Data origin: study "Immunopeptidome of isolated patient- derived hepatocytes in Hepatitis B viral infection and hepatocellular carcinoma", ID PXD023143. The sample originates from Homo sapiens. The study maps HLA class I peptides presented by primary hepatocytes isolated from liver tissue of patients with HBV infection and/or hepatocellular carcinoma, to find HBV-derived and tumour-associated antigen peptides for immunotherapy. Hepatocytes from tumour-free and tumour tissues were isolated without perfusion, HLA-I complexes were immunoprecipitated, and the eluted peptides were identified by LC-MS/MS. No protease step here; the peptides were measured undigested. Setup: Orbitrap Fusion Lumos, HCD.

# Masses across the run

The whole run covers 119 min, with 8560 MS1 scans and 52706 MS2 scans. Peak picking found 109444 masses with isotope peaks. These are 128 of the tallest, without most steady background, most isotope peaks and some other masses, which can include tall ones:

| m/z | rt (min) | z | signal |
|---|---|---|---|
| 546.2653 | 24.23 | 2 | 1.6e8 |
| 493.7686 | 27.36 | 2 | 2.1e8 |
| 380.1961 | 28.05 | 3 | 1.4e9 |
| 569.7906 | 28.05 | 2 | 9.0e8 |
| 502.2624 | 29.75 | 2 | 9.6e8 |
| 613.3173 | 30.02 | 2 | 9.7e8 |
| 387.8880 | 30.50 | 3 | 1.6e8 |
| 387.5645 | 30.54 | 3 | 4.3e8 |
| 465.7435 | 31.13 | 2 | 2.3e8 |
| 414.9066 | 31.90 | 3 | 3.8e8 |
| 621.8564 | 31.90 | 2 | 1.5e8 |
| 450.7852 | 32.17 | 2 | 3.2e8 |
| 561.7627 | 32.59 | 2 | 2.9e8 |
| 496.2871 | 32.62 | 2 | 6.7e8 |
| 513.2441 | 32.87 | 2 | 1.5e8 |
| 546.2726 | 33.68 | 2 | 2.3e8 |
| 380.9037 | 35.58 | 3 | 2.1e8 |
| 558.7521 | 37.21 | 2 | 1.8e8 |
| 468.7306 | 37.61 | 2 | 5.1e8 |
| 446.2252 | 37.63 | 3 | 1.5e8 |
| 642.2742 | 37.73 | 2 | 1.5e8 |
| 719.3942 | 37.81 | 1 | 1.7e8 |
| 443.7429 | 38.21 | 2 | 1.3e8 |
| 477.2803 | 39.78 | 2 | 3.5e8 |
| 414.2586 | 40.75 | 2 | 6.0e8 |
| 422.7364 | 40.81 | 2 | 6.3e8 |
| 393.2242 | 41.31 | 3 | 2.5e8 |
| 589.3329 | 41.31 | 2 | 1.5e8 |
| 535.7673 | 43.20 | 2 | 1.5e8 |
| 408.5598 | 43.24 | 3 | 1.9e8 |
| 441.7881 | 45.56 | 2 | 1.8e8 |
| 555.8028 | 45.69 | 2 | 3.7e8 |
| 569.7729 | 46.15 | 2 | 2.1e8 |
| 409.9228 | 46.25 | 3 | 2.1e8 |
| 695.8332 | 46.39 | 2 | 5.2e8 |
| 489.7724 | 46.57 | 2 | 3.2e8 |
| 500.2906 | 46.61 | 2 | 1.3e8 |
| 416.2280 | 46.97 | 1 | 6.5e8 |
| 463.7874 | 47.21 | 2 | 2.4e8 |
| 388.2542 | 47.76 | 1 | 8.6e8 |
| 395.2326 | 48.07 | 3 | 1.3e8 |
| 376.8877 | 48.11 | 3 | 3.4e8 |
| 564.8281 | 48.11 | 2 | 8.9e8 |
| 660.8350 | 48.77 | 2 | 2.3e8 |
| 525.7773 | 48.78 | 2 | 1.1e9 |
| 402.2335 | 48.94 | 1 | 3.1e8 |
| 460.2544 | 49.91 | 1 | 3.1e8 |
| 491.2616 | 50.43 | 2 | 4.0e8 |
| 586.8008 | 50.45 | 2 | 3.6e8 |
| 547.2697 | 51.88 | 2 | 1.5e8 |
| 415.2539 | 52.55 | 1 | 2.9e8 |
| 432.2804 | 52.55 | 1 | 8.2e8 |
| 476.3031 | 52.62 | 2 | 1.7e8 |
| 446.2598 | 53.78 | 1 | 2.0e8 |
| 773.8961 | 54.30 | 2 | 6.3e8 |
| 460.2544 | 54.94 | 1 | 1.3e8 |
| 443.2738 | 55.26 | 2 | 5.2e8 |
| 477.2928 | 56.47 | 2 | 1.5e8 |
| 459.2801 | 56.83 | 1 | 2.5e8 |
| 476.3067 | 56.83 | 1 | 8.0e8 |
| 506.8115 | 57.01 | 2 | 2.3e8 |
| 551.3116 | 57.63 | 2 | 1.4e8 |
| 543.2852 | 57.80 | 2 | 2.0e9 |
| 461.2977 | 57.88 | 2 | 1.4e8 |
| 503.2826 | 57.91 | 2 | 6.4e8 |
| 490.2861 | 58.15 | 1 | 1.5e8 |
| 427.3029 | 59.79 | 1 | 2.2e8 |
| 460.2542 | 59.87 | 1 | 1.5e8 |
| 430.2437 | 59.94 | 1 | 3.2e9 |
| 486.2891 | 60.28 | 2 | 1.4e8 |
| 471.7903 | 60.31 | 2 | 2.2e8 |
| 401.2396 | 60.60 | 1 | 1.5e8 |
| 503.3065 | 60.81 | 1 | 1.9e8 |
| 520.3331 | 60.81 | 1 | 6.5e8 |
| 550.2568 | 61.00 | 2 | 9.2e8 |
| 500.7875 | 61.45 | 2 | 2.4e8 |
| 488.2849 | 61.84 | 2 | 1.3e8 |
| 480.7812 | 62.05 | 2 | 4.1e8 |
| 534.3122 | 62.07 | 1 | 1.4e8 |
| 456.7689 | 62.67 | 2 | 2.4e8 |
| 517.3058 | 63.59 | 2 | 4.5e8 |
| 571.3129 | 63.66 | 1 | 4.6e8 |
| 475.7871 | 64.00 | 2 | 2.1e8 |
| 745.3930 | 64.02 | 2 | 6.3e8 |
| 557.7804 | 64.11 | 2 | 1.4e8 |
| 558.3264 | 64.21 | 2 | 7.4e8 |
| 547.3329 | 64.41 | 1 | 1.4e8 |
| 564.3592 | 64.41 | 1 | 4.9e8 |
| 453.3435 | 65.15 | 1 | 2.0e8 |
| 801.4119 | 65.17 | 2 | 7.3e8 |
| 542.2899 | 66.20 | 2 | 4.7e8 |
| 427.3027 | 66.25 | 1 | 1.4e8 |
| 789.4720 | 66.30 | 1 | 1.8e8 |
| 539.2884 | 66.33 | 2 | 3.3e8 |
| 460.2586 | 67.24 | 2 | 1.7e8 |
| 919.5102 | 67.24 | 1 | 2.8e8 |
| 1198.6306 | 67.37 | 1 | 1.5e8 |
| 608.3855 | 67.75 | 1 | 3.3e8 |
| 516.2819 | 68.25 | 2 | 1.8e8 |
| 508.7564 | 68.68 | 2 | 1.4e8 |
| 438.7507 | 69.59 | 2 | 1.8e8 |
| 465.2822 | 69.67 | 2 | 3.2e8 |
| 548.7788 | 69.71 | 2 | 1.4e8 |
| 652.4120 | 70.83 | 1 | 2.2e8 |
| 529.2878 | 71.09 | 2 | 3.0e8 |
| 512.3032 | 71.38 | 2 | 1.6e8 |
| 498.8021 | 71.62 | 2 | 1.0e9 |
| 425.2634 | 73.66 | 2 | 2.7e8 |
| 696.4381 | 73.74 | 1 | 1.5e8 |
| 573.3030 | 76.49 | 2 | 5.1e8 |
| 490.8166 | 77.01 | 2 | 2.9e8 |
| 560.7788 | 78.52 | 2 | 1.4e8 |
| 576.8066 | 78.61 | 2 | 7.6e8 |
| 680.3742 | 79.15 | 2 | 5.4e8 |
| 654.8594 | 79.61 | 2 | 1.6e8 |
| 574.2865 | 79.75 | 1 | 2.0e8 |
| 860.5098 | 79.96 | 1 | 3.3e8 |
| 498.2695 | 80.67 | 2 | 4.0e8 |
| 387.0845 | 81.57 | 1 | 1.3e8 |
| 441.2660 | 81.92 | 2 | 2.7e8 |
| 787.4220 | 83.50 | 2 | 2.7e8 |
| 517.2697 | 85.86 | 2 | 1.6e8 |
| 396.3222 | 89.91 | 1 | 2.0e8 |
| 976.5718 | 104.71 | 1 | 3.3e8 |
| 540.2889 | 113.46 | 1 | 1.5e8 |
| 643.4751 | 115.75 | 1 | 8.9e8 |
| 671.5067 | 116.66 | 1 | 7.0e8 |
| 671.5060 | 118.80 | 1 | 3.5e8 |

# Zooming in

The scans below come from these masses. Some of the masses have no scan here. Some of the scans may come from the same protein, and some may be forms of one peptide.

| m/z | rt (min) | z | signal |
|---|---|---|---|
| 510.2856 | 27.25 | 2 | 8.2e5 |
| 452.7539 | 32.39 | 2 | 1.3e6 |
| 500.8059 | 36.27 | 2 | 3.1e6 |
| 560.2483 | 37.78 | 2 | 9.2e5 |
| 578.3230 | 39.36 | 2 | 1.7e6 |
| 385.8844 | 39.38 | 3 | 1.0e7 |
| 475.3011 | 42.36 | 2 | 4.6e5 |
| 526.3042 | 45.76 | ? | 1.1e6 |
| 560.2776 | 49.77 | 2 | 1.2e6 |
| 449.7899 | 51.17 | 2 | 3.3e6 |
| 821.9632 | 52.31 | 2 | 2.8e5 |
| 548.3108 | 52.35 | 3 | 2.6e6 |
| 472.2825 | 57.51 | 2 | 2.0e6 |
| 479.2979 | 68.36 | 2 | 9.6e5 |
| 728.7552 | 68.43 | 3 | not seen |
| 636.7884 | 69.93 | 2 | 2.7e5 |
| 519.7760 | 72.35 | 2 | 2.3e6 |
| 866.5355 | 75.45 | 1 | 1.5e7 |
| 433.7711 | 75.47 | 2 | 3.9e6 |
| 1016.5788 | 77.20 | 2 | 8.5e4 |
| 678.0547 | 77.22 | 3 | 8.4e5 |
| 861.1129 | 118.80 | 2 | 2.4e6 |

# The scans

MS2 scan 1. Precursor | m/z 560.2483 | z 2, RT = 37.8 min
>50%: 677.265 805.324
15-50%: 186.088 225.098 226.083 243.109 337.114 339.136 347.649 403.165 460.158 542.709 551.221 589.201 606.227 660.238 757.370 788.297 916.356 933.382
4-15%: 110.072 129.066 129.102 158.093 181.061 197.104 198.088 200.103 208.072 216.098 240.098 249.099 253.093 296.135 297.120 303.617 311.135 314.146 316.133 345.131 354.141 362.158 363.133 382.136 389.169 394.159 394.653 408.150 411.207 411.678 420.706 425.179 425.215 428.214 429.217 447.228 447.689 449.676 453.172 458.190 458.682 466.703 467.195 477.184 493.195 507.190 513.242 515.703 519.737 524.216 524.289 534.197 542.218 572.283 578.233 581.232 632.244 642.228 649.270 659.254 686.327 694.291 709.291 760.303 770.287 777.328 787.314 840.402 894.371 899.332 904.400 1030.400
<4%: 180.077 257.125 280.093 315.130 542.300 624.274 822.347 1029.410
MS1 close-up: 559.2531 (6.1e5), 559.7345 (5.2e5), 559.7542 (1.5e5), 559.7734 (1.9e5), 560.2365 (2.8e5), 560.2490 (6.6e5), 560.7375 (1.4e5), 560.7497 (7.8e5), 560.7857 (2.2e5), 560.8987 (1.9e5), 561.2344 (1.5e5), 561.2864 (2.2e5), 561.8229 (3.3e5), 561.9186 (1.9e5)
Best match: TNM[Oxidation]ANFSYR
P(correct): 90%
Protein: Ras-associated and pleckstrin homology domains-containing protein 1 (RAPH1, Q70E73)
Fragment annotation: y1-NH3 at 158.093, b2-H2O at 198.088, b2 at 216.098, b3 at 363.133, y3 at 425.215, y4 at 572.283, y5 at 686.327, y6 at 757.370, y7-CH4SO at 840.402, y7 at 904.400

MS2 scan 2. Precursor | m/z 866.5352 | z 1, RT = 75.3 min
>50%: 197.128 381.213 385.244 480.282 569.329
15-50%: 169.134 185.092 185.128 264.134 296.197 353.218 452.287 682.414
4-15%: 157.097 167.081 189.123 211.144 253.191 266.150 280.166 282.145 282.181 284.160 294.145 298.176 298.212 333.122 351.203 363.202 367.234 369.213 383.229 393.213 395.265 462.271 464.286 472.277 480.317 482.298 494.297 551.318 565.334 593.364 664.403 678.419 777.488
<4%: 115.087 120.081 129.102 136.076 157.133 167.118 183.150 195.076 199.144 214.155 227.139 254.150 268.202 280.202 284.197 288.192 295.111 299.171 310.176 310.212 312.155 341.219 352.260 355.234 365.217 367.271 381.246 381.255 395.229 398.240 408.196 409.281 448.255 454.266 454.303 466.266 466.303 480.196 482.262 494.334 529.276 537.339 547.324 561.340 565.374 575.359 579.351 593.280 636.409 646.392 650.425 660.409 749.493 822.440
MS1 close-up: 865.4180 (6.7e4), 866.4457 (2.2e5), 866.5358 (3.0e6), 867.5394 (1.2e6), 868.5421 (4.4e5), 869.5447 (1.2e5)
Best match: LALPSPVVA
P(correct): 99%
Protein: Leukocyte immunoglobulin-like receptor subfamily B member 5 (LILRB5, O75023)
Fragment annotation: a2 at 157.133, b2 at 185.128, y2 at 189.123, PSP-H2O internal at 264.134, SPV-H2O internal at 266.150, LPS-H2O internal at 280.166, PSP internal at 282.145, ALP internal at 282.181, SPV internal at 284.160, y3 at 288.192, PVV internal at 296.197, LPS internal at 298.176, b3 at 298.212, y4-H2O at 367.234, a4 at 367.271, ALPS internal at 369.213, PSPV internal at 381.213, SPVV internal at 383.229, y4 at 385.244, LPSP internal at 395.229, b4 at 395.265, y5-H2O at 454.266, a5 at 454.303, b5-H2O at 464.286, y5 at 472.277, PSPVV internal at 480.282, b5 at 482.298, y6-H2O at 551.318, b6-H2O at 561.340, y6 at 569.329, b6 at 579.351, a7 at 650.425, b7-H2O at 660.409, y7-H2O at 664.403, b7 at 678.419, y7 at 682.414, a8 at 749.493, b8 at 777.488

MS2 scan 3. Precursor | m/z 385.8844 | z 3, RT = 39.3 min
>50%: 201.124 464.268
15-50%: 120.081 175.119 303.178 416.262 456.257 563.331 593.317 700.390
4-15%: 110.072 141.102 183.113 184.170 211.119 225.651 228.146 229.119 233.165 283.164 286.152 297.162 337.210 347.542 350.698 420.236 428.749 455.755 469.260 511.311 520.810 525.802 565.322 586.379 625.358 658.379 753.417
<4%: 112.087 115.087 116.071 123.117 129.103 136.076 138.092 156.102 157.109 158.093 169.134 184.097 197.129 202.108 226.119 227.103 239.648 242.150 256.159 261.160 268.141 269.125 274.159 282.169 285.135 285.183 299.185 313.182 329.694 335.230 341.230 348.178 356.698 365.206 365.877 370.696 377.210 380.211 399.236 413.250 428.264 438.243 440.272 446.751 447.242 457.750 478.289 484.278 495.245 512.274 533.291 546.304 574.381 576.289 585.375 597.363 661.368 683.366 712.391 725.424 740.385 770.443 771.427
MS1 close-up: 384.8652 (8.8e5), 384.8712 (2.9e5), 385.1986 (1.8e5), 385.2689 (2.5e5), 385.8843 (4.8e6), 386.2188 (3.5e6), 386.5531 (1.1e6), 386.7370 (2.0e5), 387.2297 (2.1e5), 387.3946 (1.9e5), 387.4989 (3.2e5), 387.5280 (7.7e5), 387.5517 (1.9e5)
Best match: DLARHFIQR
P(correct): 99%
Protein: Phospholipase D2 (PLD2, O14939)
Fragment annotation: imm. H at 110.072, imm. R-NH3 at 112.087, imm. F at 120.081, y1-H2O at 157.109, y1-NH3 at 158.093, y1 at 175.119, a2 at 201.124, AR internal at 228.146, b2 at 229.119, FI-CO internal at 233.165, IQ internal at 242.150, FI internal at 261.160, y4++ at 282.169, HF internal at 285.135, y2-NH3 at 286.152, b5++ at 297.162, y2 at 303.178, LAR internal at 341.230, y8+++ at 347.542, y5++ at 350.698, ARH internal at 365.206, b6++ at 370.696, parent-NH3+++ at 380.211, y3-NH3 at 399.236, y3 at 416.262, y6-NH3++ at 420.236, a4 at 428.264, y6++ at 428.749, b4-H2O at 438.243, y7-NH3++ at 455.755, b4 at 456.257, y7++ at 464.268, LARH internal at 478.289, ARHF internal at 512.274, y8++ at 520.810, y4-NH3 at 546.304, y4 at 563.331, a5 at 565.322, b5-NH3 at 576.289, b5 at 593.317, y5-NH3 at 683.366, y5 at 700.390, a6 at 712.391, b6 at 740.385

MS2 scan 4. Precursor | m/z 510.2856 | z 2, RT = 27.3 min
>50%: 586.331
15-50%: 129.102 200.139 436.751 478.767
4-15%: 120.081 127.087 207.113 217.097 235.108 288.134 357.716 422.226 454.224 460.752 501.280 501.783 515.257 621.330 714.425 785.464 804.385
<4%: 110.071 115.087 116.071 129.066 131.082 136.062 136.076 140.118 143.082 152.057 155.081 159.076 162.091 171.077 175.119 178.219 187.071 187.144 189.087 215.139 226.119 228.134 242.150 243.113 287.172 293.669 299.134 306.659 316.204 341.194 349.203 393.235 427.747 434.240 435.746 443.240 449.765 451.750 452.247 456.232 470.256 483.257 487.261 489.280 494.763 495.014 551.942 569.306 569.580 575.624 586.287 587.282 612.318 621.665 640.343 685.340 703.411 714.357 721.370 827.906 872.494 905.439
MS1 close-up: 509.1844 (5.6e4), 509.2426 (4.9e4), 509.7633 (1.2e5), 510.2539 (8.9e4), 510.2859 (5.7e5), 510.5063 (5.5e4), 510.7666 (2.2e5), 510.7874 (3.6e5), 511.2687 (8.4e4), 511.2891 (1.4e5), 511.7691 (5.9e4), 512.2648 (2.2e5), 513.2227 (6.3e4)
Best match: FSAKPSRQV
P(correct): 99%
Protein: Prospero homeobox protein 1 (PROX1, Q92786)
Fragment annotation: imm. F at 120.081, SA-CO internal at 131.082, SA internal at 159.076, AK internal at 200.139, a2 at 207.113, b2-H2O at 217.097, y2-H2O at 228.134, b2 at 235.108, SAK internal at 287.172, b3-H2O at 288.134, y5++ at 293.669, PSR internal at 341.194, y6-NH3++ at 349.203, y6++ at 357.716, y7++ at 393.235, y8-H2O++ at 427.747, b4 at 434.240, y8++ at 436.751, b8++ at 451.750, y4 at 489.280, parent-H2O++ at 501.280, parent-H2O++ isotope at 501.783, y5-NH3 at 569.306, y5 at 586.331, y6 at 714.425, y7 at 785.464, y8 at 872.494

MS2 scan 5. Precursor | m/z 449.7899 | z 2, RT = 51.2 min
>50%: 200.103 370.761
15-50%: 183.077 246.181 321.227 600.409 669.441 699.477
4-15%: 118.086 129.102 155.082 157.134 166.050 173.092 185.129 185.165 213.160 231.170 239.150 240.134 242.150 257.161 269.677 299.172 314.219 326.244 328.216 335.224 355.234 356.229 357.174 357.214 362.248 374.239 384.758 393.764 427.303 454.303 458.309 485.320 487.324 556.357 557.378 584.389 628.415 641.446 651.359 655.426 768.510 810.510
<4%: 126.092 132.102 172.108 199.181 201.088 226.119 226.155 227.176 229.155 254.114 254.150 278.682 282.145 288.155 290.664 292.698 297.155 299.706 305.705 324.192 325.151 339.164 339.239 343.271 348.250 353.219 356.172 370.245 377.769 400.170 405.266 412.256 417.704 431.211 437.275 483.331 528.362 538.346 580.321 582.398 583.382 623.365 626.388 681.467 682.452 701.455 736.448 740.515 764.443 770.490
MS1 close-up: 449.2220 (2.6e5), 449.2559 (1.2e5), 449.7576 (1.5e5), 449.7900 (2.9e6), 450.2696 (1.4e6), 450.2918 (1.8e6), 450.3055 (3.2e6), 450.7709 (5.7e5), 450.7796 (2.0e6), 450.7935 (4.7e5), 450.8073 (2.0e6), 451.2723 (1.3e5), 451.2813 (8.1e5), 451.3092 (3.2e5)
Best match: AQVLLQKV
P(correct): 99%
Protein: Methylmalonic aciduria type A protein, mitochondrial (MMAA, Q8IVH4)
Fragment annotation: y1 at 118.086, a2 at 172.108, b2-NH3 at 183.077, b2 at 200.103, y2-NH3 at 229.155, y2 at 246.181, b3-NH3 at 282.145, b3 at 299.172, VLL internal at 326.244, LLQ internal at 355.234, y3-H2O at 356.229, y3-NH3 at 357.214, LQK internal at 370.245, y3 at 374.239, b4 at 412.256, QVLL internal at 454.303, LLQK internal at 483.331, y4 at 487.324, y5-NH3 at 583.382, y5 at 600.409, y6-NH3 at 682.452, y6 at 699.477, y7-NH3 at 810.510
Likely also present: EAAAVRALV, charge 2, m/z 450.27; its peaks: b2 at 201.088, y2 at 231.170, y4 at 458.309, y5 at 557.378, y6 at 628.415, y8 at 770.490

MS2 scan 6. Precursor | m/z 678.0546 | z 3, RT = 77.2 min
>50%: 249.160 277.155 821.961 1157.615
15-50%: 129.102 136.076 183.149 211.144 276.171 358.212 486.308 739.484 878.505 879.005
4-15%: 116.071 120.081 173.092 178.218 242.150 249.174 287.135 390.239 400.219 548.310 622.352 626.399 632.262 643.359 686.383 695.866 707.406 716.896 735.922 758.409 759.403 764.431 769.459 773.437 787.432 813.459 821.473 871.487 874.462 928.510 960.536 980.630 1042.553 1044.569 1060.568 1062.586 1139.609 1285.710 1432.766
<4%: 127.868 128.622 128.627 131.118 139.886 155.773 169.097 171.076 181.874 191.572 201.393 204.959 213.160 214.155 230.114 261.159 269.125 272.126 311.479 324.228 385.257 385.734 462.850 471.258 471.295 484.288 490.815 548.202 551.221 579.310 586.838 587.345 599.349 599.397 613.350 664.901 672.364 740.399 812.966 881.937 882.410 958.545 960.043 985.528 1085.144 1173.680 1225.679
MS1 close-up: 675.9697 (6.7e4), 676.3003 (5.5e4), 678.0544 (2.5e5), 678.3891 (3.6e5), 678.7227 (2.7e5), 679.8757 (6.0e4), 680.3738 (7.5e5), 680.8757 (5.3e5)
Best match: LYLPLFKPSVSTSKAIGGGP
P(correct): 99%
Protein: Electrogenic aspartate/glutamate antiporter SLC25A13, mitochondrial (SLC25A13, Q9UJS0)
Fragment annotation: y1 at 116.071, imm. F at 120.081, imm. Y at 136.076, y2 at 173.092, LP-CO internal at 183.149, LP internal at 211.144, y3 at 230.114, AIG internal at 242.150, a2 at 249.160, LF internal at 261.159, y4-H2O at 269.125, FK internal at 276.171, b2 at 277.155, y4 at 287.135, LPL internal at 324.228, PLF internal at 358.212, b3 at 390.239, y5 at 400.219, y6 at 471.258, LPLF internal at 471.295, PLFK internal at 486.308, y17+++ at 548.310, y13++ at 579.310, y7 at 599.349, y14++ at 643.359, y8 at 686.383, y15++ at 716.896, y16-H2O++ at 764.431, y16++ at 773.437, y9 at 787.432, y17++ at 821.961, y10 at 874.462, y18++ at 878.505, y18++ isotope at 879.005, y19++ at 960.043, y19++ isotope at 960.536, y12-H2O at 1042.553, y12 at 1060.568, y13-H2O at 1139.609, y13 at 1157.615, y14 at 1285.710

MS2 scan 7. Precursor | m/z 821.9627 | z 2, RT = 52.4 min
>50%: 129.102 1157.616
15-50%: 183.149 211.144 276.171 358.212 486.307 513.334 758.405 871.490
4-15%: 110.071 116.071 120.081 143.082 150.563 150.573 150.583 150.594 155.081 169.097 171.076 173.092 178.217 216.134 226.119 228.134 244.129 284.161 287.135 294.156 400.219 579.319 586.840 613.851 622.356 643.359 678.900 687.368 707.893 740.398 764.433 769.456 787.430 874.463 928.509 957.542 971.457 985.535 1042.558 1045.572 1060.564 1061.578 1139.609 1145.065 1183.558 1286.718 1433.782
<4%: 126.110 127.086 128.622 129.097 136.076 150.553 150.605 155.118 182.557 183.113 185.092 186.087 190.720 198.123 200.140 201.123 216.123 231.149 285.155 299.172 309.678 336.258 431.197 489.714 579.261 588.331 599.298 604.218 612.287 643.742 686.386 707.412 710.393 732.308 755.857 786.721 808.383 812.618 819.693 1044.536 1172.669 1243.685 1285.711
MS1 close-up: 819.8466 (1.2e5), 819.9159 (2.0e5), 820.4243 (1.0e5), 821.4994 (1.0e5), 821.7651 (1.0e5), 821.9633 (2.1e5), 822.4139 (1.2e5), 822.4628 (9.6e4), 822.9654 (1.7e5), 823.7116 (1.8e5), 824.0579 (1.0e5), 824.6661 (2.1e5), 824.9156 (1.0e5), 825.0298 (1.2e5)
Compared with scan 6, this peptide measures about 389.23 Da lighter. Shared peaks include scan 6's y5, y8, y9, y10, y12, y13, y14 and y14++.
Best match: PLFKPSVSTSKAIGGGP
P(correct): 99%
Protein: Electrogenic aspartate/glutamate antiporter SLC25A13, mitochondrial (SLC25A13, Q9UJS0)
Fragment annotation: y1 at 116.071, imm. F at 120.081, y2-H2O at 155.081, y2 at 173.092, a2 at 183.149, PS internal at 185.092, SK-H2O internal at 198.123, KA internal at 200.140, b2 at 211.144, SK internal at 216.134, IGG internal at 228.134, FK internal at 276.171, PSV internal at 284.161, IGGG internal at 285.155, y4 at 287.135, AIGG internal at 299.172, b3 at 358.212, y5 at 400.219, b4 at 486.307, b11++ at 586.840, b12++ at 622.356, y14++ at 643.359, b13++ at 678.900, y8 at 686.386, b14++ at 707.412, y15-H2O++ at 707.893, b16++ at 764.433, b7 at 769.456, y9 at 787.430, y10 at 874.463, b9 at 957.542, y12-H2O at 1042.558, y12 at 1060.564, y13-H2O at 1139.609, y13 at 1157.616, b11 at 1172.669, y14 at 1285.711, y14 isotope at 1286.718

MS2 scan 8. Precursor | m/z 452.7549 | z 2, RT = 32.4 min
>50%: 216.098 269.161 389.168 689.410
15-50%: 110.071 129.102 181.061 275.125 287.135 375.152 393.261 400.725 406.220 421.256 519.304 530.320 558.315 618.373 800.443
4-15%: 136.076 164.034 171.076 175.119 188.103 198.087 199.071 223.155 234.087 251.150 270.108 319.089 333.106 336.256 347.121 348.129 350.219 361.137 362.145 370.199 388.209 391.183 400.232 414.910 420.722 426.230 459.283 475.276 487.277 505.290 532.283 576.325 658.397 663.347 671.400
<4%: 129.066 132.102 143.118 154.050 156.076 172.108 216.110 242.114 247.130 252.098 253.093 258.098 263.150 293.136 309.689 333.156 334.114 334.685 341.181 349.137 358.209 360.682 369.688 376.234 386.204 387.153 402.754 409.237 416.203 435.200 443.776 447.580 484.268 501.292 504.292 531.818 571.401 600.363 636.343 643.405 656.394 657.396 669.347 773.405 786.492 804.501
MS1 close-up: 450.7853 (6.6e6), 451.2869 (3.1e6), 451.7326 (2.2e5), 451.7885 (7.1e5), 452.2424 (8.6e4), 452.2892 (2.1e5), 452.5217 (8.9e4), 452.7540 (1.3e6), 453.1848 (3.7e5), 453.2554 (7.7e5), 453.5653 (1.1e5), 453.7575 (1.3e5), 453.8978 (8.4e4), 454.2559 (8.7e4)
Best match: SQAVLHHI
P(correct): 99%
Protein: Inhibitor of nuclear factor kappa-B kinase subunit epsilon (IKBKE, Q14164)
Fragment annotation: imm. H at 110.071, y1 at 132.102, a2 at 188.103, b2-H2O at 198.087, b2-NH3 at 199.071, b2 at 216.098, HH-CO internal at 247.130, y2-H2O at 251.150, y2 at 269.161, b3-NH3 at 270.108, HH internal at 275.125, b3 at 287.135, y5++ at 309.689, VLH internal at 350.219, a4 at 358.209, b4 at 386.204, y3-H2O at 388.209, y7-NH3++ at 400.725, y3 at 406.220, y7++ at 409.237, AVLH internal at 421.256, VLHH internal at 487.277, y4-H2O at 501.292, y4 at 519.304, y5 at 618.373, b6 at 636.343, y6 at 689.410, b7 at 773.405, y7-NH3 at 800.443

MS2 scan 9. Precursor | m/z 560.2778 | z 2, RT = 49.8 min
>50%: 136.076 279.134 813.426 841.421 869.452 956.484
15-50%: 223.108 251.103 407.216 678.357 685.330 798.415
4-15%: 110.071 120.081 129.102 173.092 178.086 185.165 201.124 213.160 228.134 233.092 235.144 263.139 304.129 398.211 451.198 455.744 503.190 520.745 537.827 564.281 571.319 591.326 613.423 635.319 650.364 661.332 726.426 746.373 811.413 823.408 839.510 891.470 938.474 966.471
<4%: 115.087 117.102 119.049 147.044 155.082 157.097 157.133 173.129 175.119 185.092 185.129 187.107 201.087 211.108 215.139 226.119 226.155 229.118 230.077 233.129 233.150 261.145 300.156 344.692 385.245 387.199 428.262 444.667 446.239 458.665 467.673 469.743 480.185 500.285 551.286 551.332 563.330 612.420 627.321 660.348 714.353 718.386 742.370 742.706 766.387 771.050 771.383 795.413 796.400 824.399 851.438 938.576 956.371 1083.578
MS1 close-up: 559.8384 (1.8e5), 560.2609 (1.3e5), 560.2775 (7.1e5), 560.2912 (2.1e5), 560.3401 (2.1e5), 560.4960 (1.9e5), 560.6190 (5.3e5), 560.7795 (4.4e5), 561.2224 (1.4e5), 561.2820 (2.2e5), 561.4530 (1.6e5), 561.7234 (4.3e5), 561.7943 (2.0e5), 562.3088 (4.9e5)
Best match: YSAIRSYPY
P(correct): 99%
Protein: Leukocyte immunoglobulin-like receptor subfamily B member 5 (LILRB5, O75023)
Fragment annotation: imm. Y at 136.076, AI-CO internal at 157.133, AI internal at 185.129, a2 at 223.108, b2-H2O at 233.092, b2 at 251.103, y2 at 279.134, b3-H2O at 304.129, SAIR internal at 428.262, b8++ at 469.743, a5 at 563.330, b5 at 591.326, a6 at 650.364, b6-H2O at 660.348, b6-NH3 at 661.332, b6 at 678.357, y5 at 685.330, y6 at 798.415, a7 at 813.426, b7-H2O at 823.408, b7-NH3 at 824.399, b7 at 841.421, y7-H2O at 851.438, y7 at 869.452, b8 at 938.474, y8 at 956.484

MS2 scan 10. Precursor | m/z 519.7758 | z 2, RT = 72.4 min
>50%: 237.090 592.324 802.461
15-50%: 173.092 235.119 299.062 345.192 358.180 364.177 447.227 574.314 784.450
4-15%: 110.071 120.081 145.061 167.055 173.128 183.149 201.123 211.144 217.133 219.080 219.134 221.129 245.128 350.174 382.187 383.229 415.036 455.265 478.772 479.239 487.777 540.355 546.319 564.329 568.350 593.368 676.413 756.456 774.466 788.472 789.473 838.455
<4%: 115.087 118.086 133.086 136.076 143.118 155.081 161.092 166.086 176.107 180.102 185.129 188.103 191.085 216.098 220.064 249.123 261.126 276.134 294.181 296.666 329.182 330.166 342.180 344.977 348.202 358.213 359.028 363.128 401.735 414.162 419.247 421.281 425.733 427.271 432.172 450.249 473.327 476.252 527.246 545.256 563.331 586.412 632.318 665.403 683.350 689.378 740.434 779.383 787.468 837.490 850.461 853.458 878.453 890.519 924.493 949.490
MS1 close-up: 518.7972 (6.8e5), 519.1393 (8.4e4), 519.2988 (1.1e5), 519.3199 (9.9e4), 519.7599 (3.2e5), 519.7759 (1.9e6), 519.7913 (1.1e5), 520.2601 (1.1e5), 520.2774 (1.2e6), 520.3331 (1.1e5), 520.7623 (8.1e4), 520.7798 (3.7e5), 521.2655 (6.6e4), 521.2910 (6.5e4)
Best match: HPFPLPLM[Oxidation]A
P(correct): 99%
Protein: Prospero homeobox protein 1 (PROX1, Q92786)
Fragment annotation: imm. H at 110.071, imm. F at 120.081, y2-CH4SO at 173.092, PL-CO internal at 183.149, PL internal at 211.144, PF-CO internal at 217.133, y2-H2O at 219.080, b2 at 235.119, y2 at 237.090, PF internal at 245.128, LM[Oxidation] internal at 261.126, b5++ at 296.666, PFP internal at 342.180, b6++ at 345.192, y3 at 350.174, PLM[Oxidation] internal at 358.180, FPL internal at 358.213, b3-H2O at 364.177, b3 at 382.187, y4-CH4SO at 383.229, b7++ at 401.735, PLPL internal at 421.281, y4 at 447.227, PFPL internal at 455.265, b4 at 479.239, parent-CH4SO++ at 487.777, a5 at 564.329, b5-H2O at 574.314, b5 at 592.324, y6-CH4SO at 593.368, PFPLPL internal at 665.403, b6 at 689.378, y7-CH4SO at 740.434, a7 at 774.466, b7-H2O at 784.450, b7 at 802.461, y8-CH4SO at 837.490, b8 at 949.490

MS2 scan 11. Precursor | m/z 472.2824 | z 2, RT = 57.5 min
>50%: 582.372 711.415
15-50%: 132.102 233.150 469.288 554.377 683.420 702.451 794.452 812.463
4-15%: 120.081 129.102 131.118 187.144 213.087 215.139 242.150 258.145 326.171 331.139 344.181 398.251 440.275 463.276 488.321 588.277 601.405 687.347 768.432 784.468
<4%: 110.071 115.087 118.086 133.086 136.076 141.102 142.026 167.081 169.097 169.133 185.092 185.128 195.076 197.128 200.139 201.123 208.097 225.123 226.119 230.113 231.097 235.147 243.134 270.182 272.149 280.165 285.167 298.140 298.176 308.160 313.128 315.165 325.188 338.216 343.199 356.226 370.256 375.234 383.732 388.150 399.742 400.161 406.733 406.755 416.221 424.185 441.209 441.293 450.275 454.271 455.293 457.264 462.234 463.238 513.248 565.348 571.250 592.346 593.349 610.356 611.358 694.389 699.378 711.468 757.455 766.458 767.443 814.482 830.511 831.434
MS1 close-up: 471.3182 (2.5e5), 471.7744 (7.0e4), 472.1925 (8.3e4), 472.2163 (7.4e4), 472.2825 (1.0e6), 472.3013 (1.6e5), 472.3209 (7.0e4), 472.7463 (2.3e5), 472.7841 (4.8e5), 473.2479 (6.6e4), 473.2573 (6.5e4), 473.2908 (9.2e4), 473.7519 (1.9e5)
Best match: RQLALETI
P(correct): 99%
Protein: Splicing factor 3A subunit 2 (SF3A2, Q15428)
Fragment annotation: y1 at 132.102, LA internal at 185.128, ET-H2O internal at 213.087, y2-H2O at 215.139, LE-H2O internal at 225.123, ET internal at 231.097, y2 at 233.150, b4++ at 235.147, LE internal at 243.134, b2 at 285.167, y3-H2O at 344.181, a3 at 370.256, b3 at 398.251, b7++ at 406.733, a4 at 441.293, y4-H2O at 457.264, parent-H2O++ at 463.276, b4 at 469.288, a5 at 554.377, b5-NH3 at 565.348, b5 at 582.372, a6 at 683.420, b6-NH3 at 694.389, b6 at 711.415, a7 at 784.468, b7-H2O at 794.452, b7 at 812.463
Likely also present: LQTILRTV, charge 2, m/z 472.30; its peaks: y1 at 118.086, b2 at 242.150, b3 at 343.199, y3 at 375.234, y4 at 488.321, y5 at 601.405, y6 at 702.451, y7 at 830.511

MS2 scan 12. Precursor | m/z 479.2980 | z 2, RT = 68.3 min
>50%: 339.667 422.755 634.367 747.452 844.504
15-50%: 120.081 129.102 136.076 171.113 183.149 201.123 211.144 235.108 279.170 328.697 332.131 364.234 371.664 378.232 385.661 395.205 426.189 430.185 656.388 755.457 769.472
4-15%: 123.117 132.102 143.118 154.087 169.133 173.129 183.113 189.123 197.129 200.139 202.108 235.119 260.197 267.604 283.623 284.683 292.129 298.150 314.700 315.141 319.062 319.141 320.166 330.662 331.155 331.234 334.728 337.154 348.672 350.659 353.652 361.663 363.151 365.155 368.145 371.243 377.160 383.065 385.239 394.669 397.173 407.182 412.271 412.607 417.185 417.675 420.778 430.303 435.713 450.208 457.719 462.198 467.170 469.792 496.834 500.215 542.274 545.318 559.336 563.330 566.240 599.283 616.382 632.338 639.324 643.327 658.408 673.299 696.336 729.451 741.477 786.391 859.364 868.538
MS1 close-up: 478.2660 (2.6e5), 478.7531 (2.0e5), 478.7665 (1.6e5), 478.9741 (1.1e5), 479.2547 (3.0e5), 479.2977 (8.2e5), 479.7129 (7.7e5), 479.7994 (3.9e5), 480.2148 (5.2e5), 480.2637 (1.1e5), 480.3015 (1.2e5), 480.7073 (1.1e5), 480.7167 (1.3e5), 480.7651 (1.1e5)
Best match: LPLARFAVA
P(correct): 99%
Protein: Phospholipase D2 (PLD2, O14939)
Fragment annotation: imm. F at 120.081, y2-H2O at 171.113, a2 at 183.149, y2 at 189.123, b2 at 211.144, b7++ at 385.239, y8++ at 422.755, y5 at 563.330, y6 at 634.367, PLARFA internal at 656.388, a7 at 741.477, y7 at 747.452, b7 at 769.472, y8 at 844.504, b8 at 868.538

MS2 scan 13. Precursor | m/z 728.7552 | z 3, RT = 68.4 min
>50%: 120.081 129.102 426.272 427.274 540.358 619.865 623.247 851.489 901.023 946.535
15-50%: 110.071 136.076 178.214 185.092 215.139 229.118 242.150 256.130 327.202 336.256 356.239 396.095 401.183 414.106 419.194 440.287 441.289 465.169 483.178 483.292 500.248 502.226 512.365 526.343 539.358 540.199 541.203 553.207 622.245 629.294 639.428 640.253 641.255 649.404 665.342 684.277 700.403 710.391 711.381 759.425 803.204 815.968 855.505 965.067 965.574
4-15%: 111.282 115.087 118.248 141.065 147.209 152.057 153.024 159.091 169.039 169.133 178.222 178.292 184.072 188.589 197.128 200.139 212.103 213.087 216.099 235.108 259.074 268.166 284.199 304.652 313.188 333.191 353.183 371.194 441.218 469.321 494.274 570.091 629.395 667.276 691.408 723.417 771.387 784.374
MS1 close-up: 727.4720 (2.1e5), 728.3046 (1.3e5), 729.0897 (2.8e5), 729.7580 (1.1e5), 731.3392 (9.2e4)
Best match: [Acetyl]-AAAKVALTKRADPAELRTIF
P(correct): 90%
Protein: Electrogenic aspartate/glutamate antiporter SLC25A13, mitochondrial (SLC25A13, Q9UJS0)
Fragment annotation: imm. F at 120.081, b2 at 185.092, b5++ at 242.150, b3 at 256.130, VAL internal at 284.199, KRA internal at 356.239, b5 at 483.292, b12++ at 619.865, y5 at 649.404, y13++ at 759.425, y14++ at 815.968, y15++ at 851.489, y16++ at 901.023, y8 at 946.535, y17++ at 965.067, y17++ isotope at 965.574

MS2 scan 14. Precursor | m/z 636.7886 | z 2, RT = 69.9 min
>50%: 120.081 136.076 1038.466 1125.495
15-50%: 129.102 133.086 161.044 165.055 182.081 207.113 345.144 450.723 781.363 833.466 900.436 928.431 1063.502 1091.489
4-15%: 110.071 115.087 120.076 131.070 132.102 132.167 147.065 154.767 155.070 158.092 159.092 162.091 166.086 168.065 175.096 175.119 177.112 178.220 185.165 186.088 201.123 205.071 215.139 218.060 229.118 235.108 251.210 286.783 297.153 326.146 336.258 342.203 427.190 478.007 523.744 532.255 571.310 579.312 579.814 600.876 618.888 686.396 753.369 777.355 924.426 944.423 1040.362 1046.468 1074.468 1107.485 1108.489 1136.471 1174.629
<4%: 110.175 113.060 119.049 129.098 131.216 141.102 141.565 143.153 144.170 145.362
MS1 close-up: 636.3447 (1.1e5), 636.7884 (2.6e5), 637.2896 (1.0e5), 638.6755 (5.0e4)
Best match: FSNFREFYY
P(correct): 99%
Protein: Prospero homeobox protein 1 (PROX1, Q92786) (or a close relative)
Fragment annotation: imm. F at 120.081, imm. Y at 136.076, y1 at 182.081, a2 at 207.113, b2 at 235.108, y2 at 345.144, a6 at 753.369, y5 at 777.355, b6 at 781.363, a7 at 900.436, y6 at 924.426, b7 at 928.431, y7 at 1038.466, a8 at 1063.502, b8-NH3 at 1074.468, b8 at 1091.489, y8-H2O at 1107.485, y8-H2O isotope at 1108.489, y8 at 1125.495

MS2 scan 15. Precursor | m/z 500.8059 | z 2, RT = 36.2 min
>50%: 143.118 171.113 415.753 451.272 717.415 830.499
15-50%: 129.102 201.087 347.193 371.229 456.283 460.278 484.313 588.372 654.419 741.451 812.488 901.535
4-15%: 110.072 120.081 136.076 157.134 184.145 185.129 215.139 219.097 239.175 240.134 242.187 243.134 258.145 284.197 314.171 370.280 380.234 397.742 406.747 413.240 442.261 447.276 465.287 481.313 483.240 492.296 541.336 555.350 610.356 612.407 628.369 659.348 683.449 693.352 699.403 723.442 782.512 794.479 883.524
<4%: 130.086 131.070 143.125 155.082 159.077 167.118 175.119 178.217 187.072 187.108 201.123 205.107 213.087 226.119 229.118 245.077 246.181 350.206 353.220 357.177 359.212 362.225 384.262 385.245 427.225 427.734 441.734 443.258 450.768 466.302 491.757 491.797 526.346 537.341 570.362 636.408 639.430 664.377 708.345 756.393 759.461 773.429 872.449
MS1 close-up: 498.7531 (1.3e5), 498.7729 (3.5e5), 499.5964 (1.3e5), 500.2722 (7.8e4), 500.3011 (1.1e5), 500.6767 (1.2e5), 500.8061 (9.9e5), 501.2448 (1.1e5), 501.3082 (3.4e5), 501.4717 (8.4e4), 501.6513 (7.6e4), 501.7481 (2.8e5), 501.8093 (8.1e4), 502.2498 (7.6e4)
Best match: VALEKIKEA
P(correct): 99%
Protein: Ras-associated and pleckstrin homology domains-containing protein 1 (RAPH1, Q70E73)
Fragment annotation: a2 at 143.118, AL-CO internal at 157.134, b2 at 171.113, AL internal at 185.129, y2-H2O at 201.087, LE-CO internal at 215.139, y2 at 219.097, EK-H2O internal at 240.134, KI internal at 242.187, LE internal at 243.134, EK internal at 258.145, b3 at 284.197, ALE internal at 314.171, y3 at 347.193, y6-H2O++ at 350.206, LEK-H2O internal at 353.220, y6++ at 359.212, KIK internal at 370.280, LEK internal at 371.229, a4 at 385.245, y7-H2O++ at 406.747, b4 at 413.240, y7++ at 415.753, b8-H2O++ at 447.276, y8++ at 451.272, b8++ at 456.283, y4 at 460.278, LEKI internal at 484.313, parent-H2O++ at 491.797, parent-NH3++ at 492.296, b5 at 541.336, y5-H2O at 570.362, y5 at 588.372, b6-H2O at 636.408, b6 at 654.419, y6-H2O at 699.403, y6 at 717.415, b7 at 782.512, y7-H2O at 812.488, y7 at 830.499, y8-H2O at 883.524, y8 at 901.535

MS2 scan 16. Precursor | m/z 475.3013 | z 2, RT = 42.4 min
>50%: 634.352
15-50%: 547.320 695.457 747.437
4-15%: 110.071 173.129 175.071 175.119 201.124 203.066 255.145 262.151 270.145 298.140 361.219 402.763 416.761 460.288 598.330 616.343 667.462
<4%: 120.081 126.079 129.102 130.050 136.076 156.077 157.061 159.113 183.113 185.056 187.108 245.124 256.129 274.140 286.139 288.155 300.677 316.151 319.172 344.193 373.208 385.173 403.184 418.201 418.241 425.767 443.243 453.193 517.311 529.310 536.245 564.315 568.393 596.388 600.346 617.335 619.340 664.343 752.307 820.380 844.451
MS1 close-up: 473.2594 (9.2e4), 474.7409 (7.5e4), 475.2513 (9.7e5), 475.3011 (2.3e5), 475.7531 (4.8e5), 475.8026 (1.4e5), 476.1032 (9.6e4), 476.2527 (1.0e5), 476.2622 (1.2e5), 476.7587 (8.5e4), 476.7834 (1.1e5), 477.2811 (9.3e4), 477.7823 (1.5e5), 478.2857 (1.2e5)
Best match: LQRVVVHV
P(correct): 90%
Protein: Inhibitor of nuclear factor kappa-B kinase subunit epsilon (IKBKE, Q14164)
Fragment annotation: imm. H at 110.071, y2 at 255.145, b7++ at 416.761, a5 at 568.393, b5 at 596.388, a6 at 667.462, b6 at 695.457

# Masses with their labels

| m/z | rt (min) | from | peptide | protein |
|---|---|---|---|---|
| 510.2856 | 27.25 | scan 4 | FSAKPSRQV | PROX1 |
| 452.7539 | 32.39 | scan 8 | SQAVLHHI | IKBKE |
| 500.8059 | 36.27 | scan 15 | VALEKIKEA | RAPH1 |
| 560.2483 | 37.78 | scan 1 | TNM[Oxidation]ANFSYR | RAPH1 |
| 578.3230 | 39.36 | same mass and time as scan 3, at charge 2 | DLARHFIQR | PLD2 |
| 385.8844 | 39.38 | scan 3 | DLARHFIQR | PLD2 |
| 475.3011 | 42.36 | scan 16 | LQRVVVHV | IKBKE |
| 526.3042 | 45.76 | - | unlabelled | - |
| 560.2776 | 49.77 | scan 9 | YSAIRSYPY | LILRB5 |
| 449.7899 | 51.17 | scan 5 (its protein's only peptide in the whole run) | AQVLLQKV | MMAA (rests on one peptide) |
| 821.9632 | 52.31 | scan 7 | PLFKPSVSTSKAIGGGP | SLC25A13 |
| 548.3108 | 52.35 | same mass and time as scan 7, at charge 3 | PLFKPSVSTSKAIGGGP | SLC25A13 |
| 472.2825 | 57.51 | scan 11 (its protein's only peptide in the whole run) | RQLALETI | SF3A2 (rests on one peptide) |
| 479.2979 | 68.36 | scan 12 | LPLARFAVA | PLD2 |
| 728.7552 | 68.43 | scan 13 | [Acetyl]-AAAKVALTKRADPAELRTIF | SLC25A13 |
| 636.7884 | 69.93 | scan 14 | FSNFREFYY | PROX1 (or a close relative) |
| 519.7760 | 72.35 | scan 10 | HPFPLPLM[Oxidation]A | PROX1 |
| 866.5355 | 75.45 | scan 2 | LALPSPVVA | LILRB5 |
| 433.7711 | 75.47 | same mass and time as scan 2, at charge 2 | LALPSPVVA | LILRB5 |
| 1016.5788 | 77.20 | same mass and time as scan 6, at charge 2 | LYLPLFKPSVSTSKAIGGGP | SLC25A13 |
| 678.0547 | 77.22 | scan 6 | LYLPLFKPSVSTSKAIGGGP | SLC25A13 |
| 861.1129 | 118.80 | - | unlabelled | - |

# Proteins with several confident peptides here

- Scans 1 and 15: 2 peptides of Ras-associated and pleckstrin homology domains-containing protein 1 (RAPH1, Q70E73). These scans cover residues 60-68 and 258-266 of its 1250 residues.
- Scans 2 and 9: 2 peptides of Leukocyte immunoglobulin-like receptor subfamily B member 5 (LILRB5, O75023). These scans cover residues 127-135 and 396-404 of its 590 residues.
- Scans 3 and 12: 2 peptides of Phospholipase D2 (PLD2, O14939). These scans cover residues 124-132 and 554-562 of its 933 residues.
- Scans 4, 10 and 14: 3 peptides of Prospero homeobox protein 1 (PROX1, Q92786). These scans cover residues 371-379, 482-490 and 624-632 of its 737 residues. 1 of the peptides could also come from a close relative.
- Scans 6, 7 and 13: 3 peptides of Electrogenic aspartate/glutamate antiporter SLC25A13, mitochondrial (SLC25A13, Q9UJS0). These scans cover residues 2-21 and 656-675 of its 675 residues.
- Scans 8 and 16: 2 peptides of Inhibitor of nuclear factor kappa-B kinase subunit epsilon (IKBKE, Q14164). These scans cover residues 306-313 and 317-324 of its 716 residues.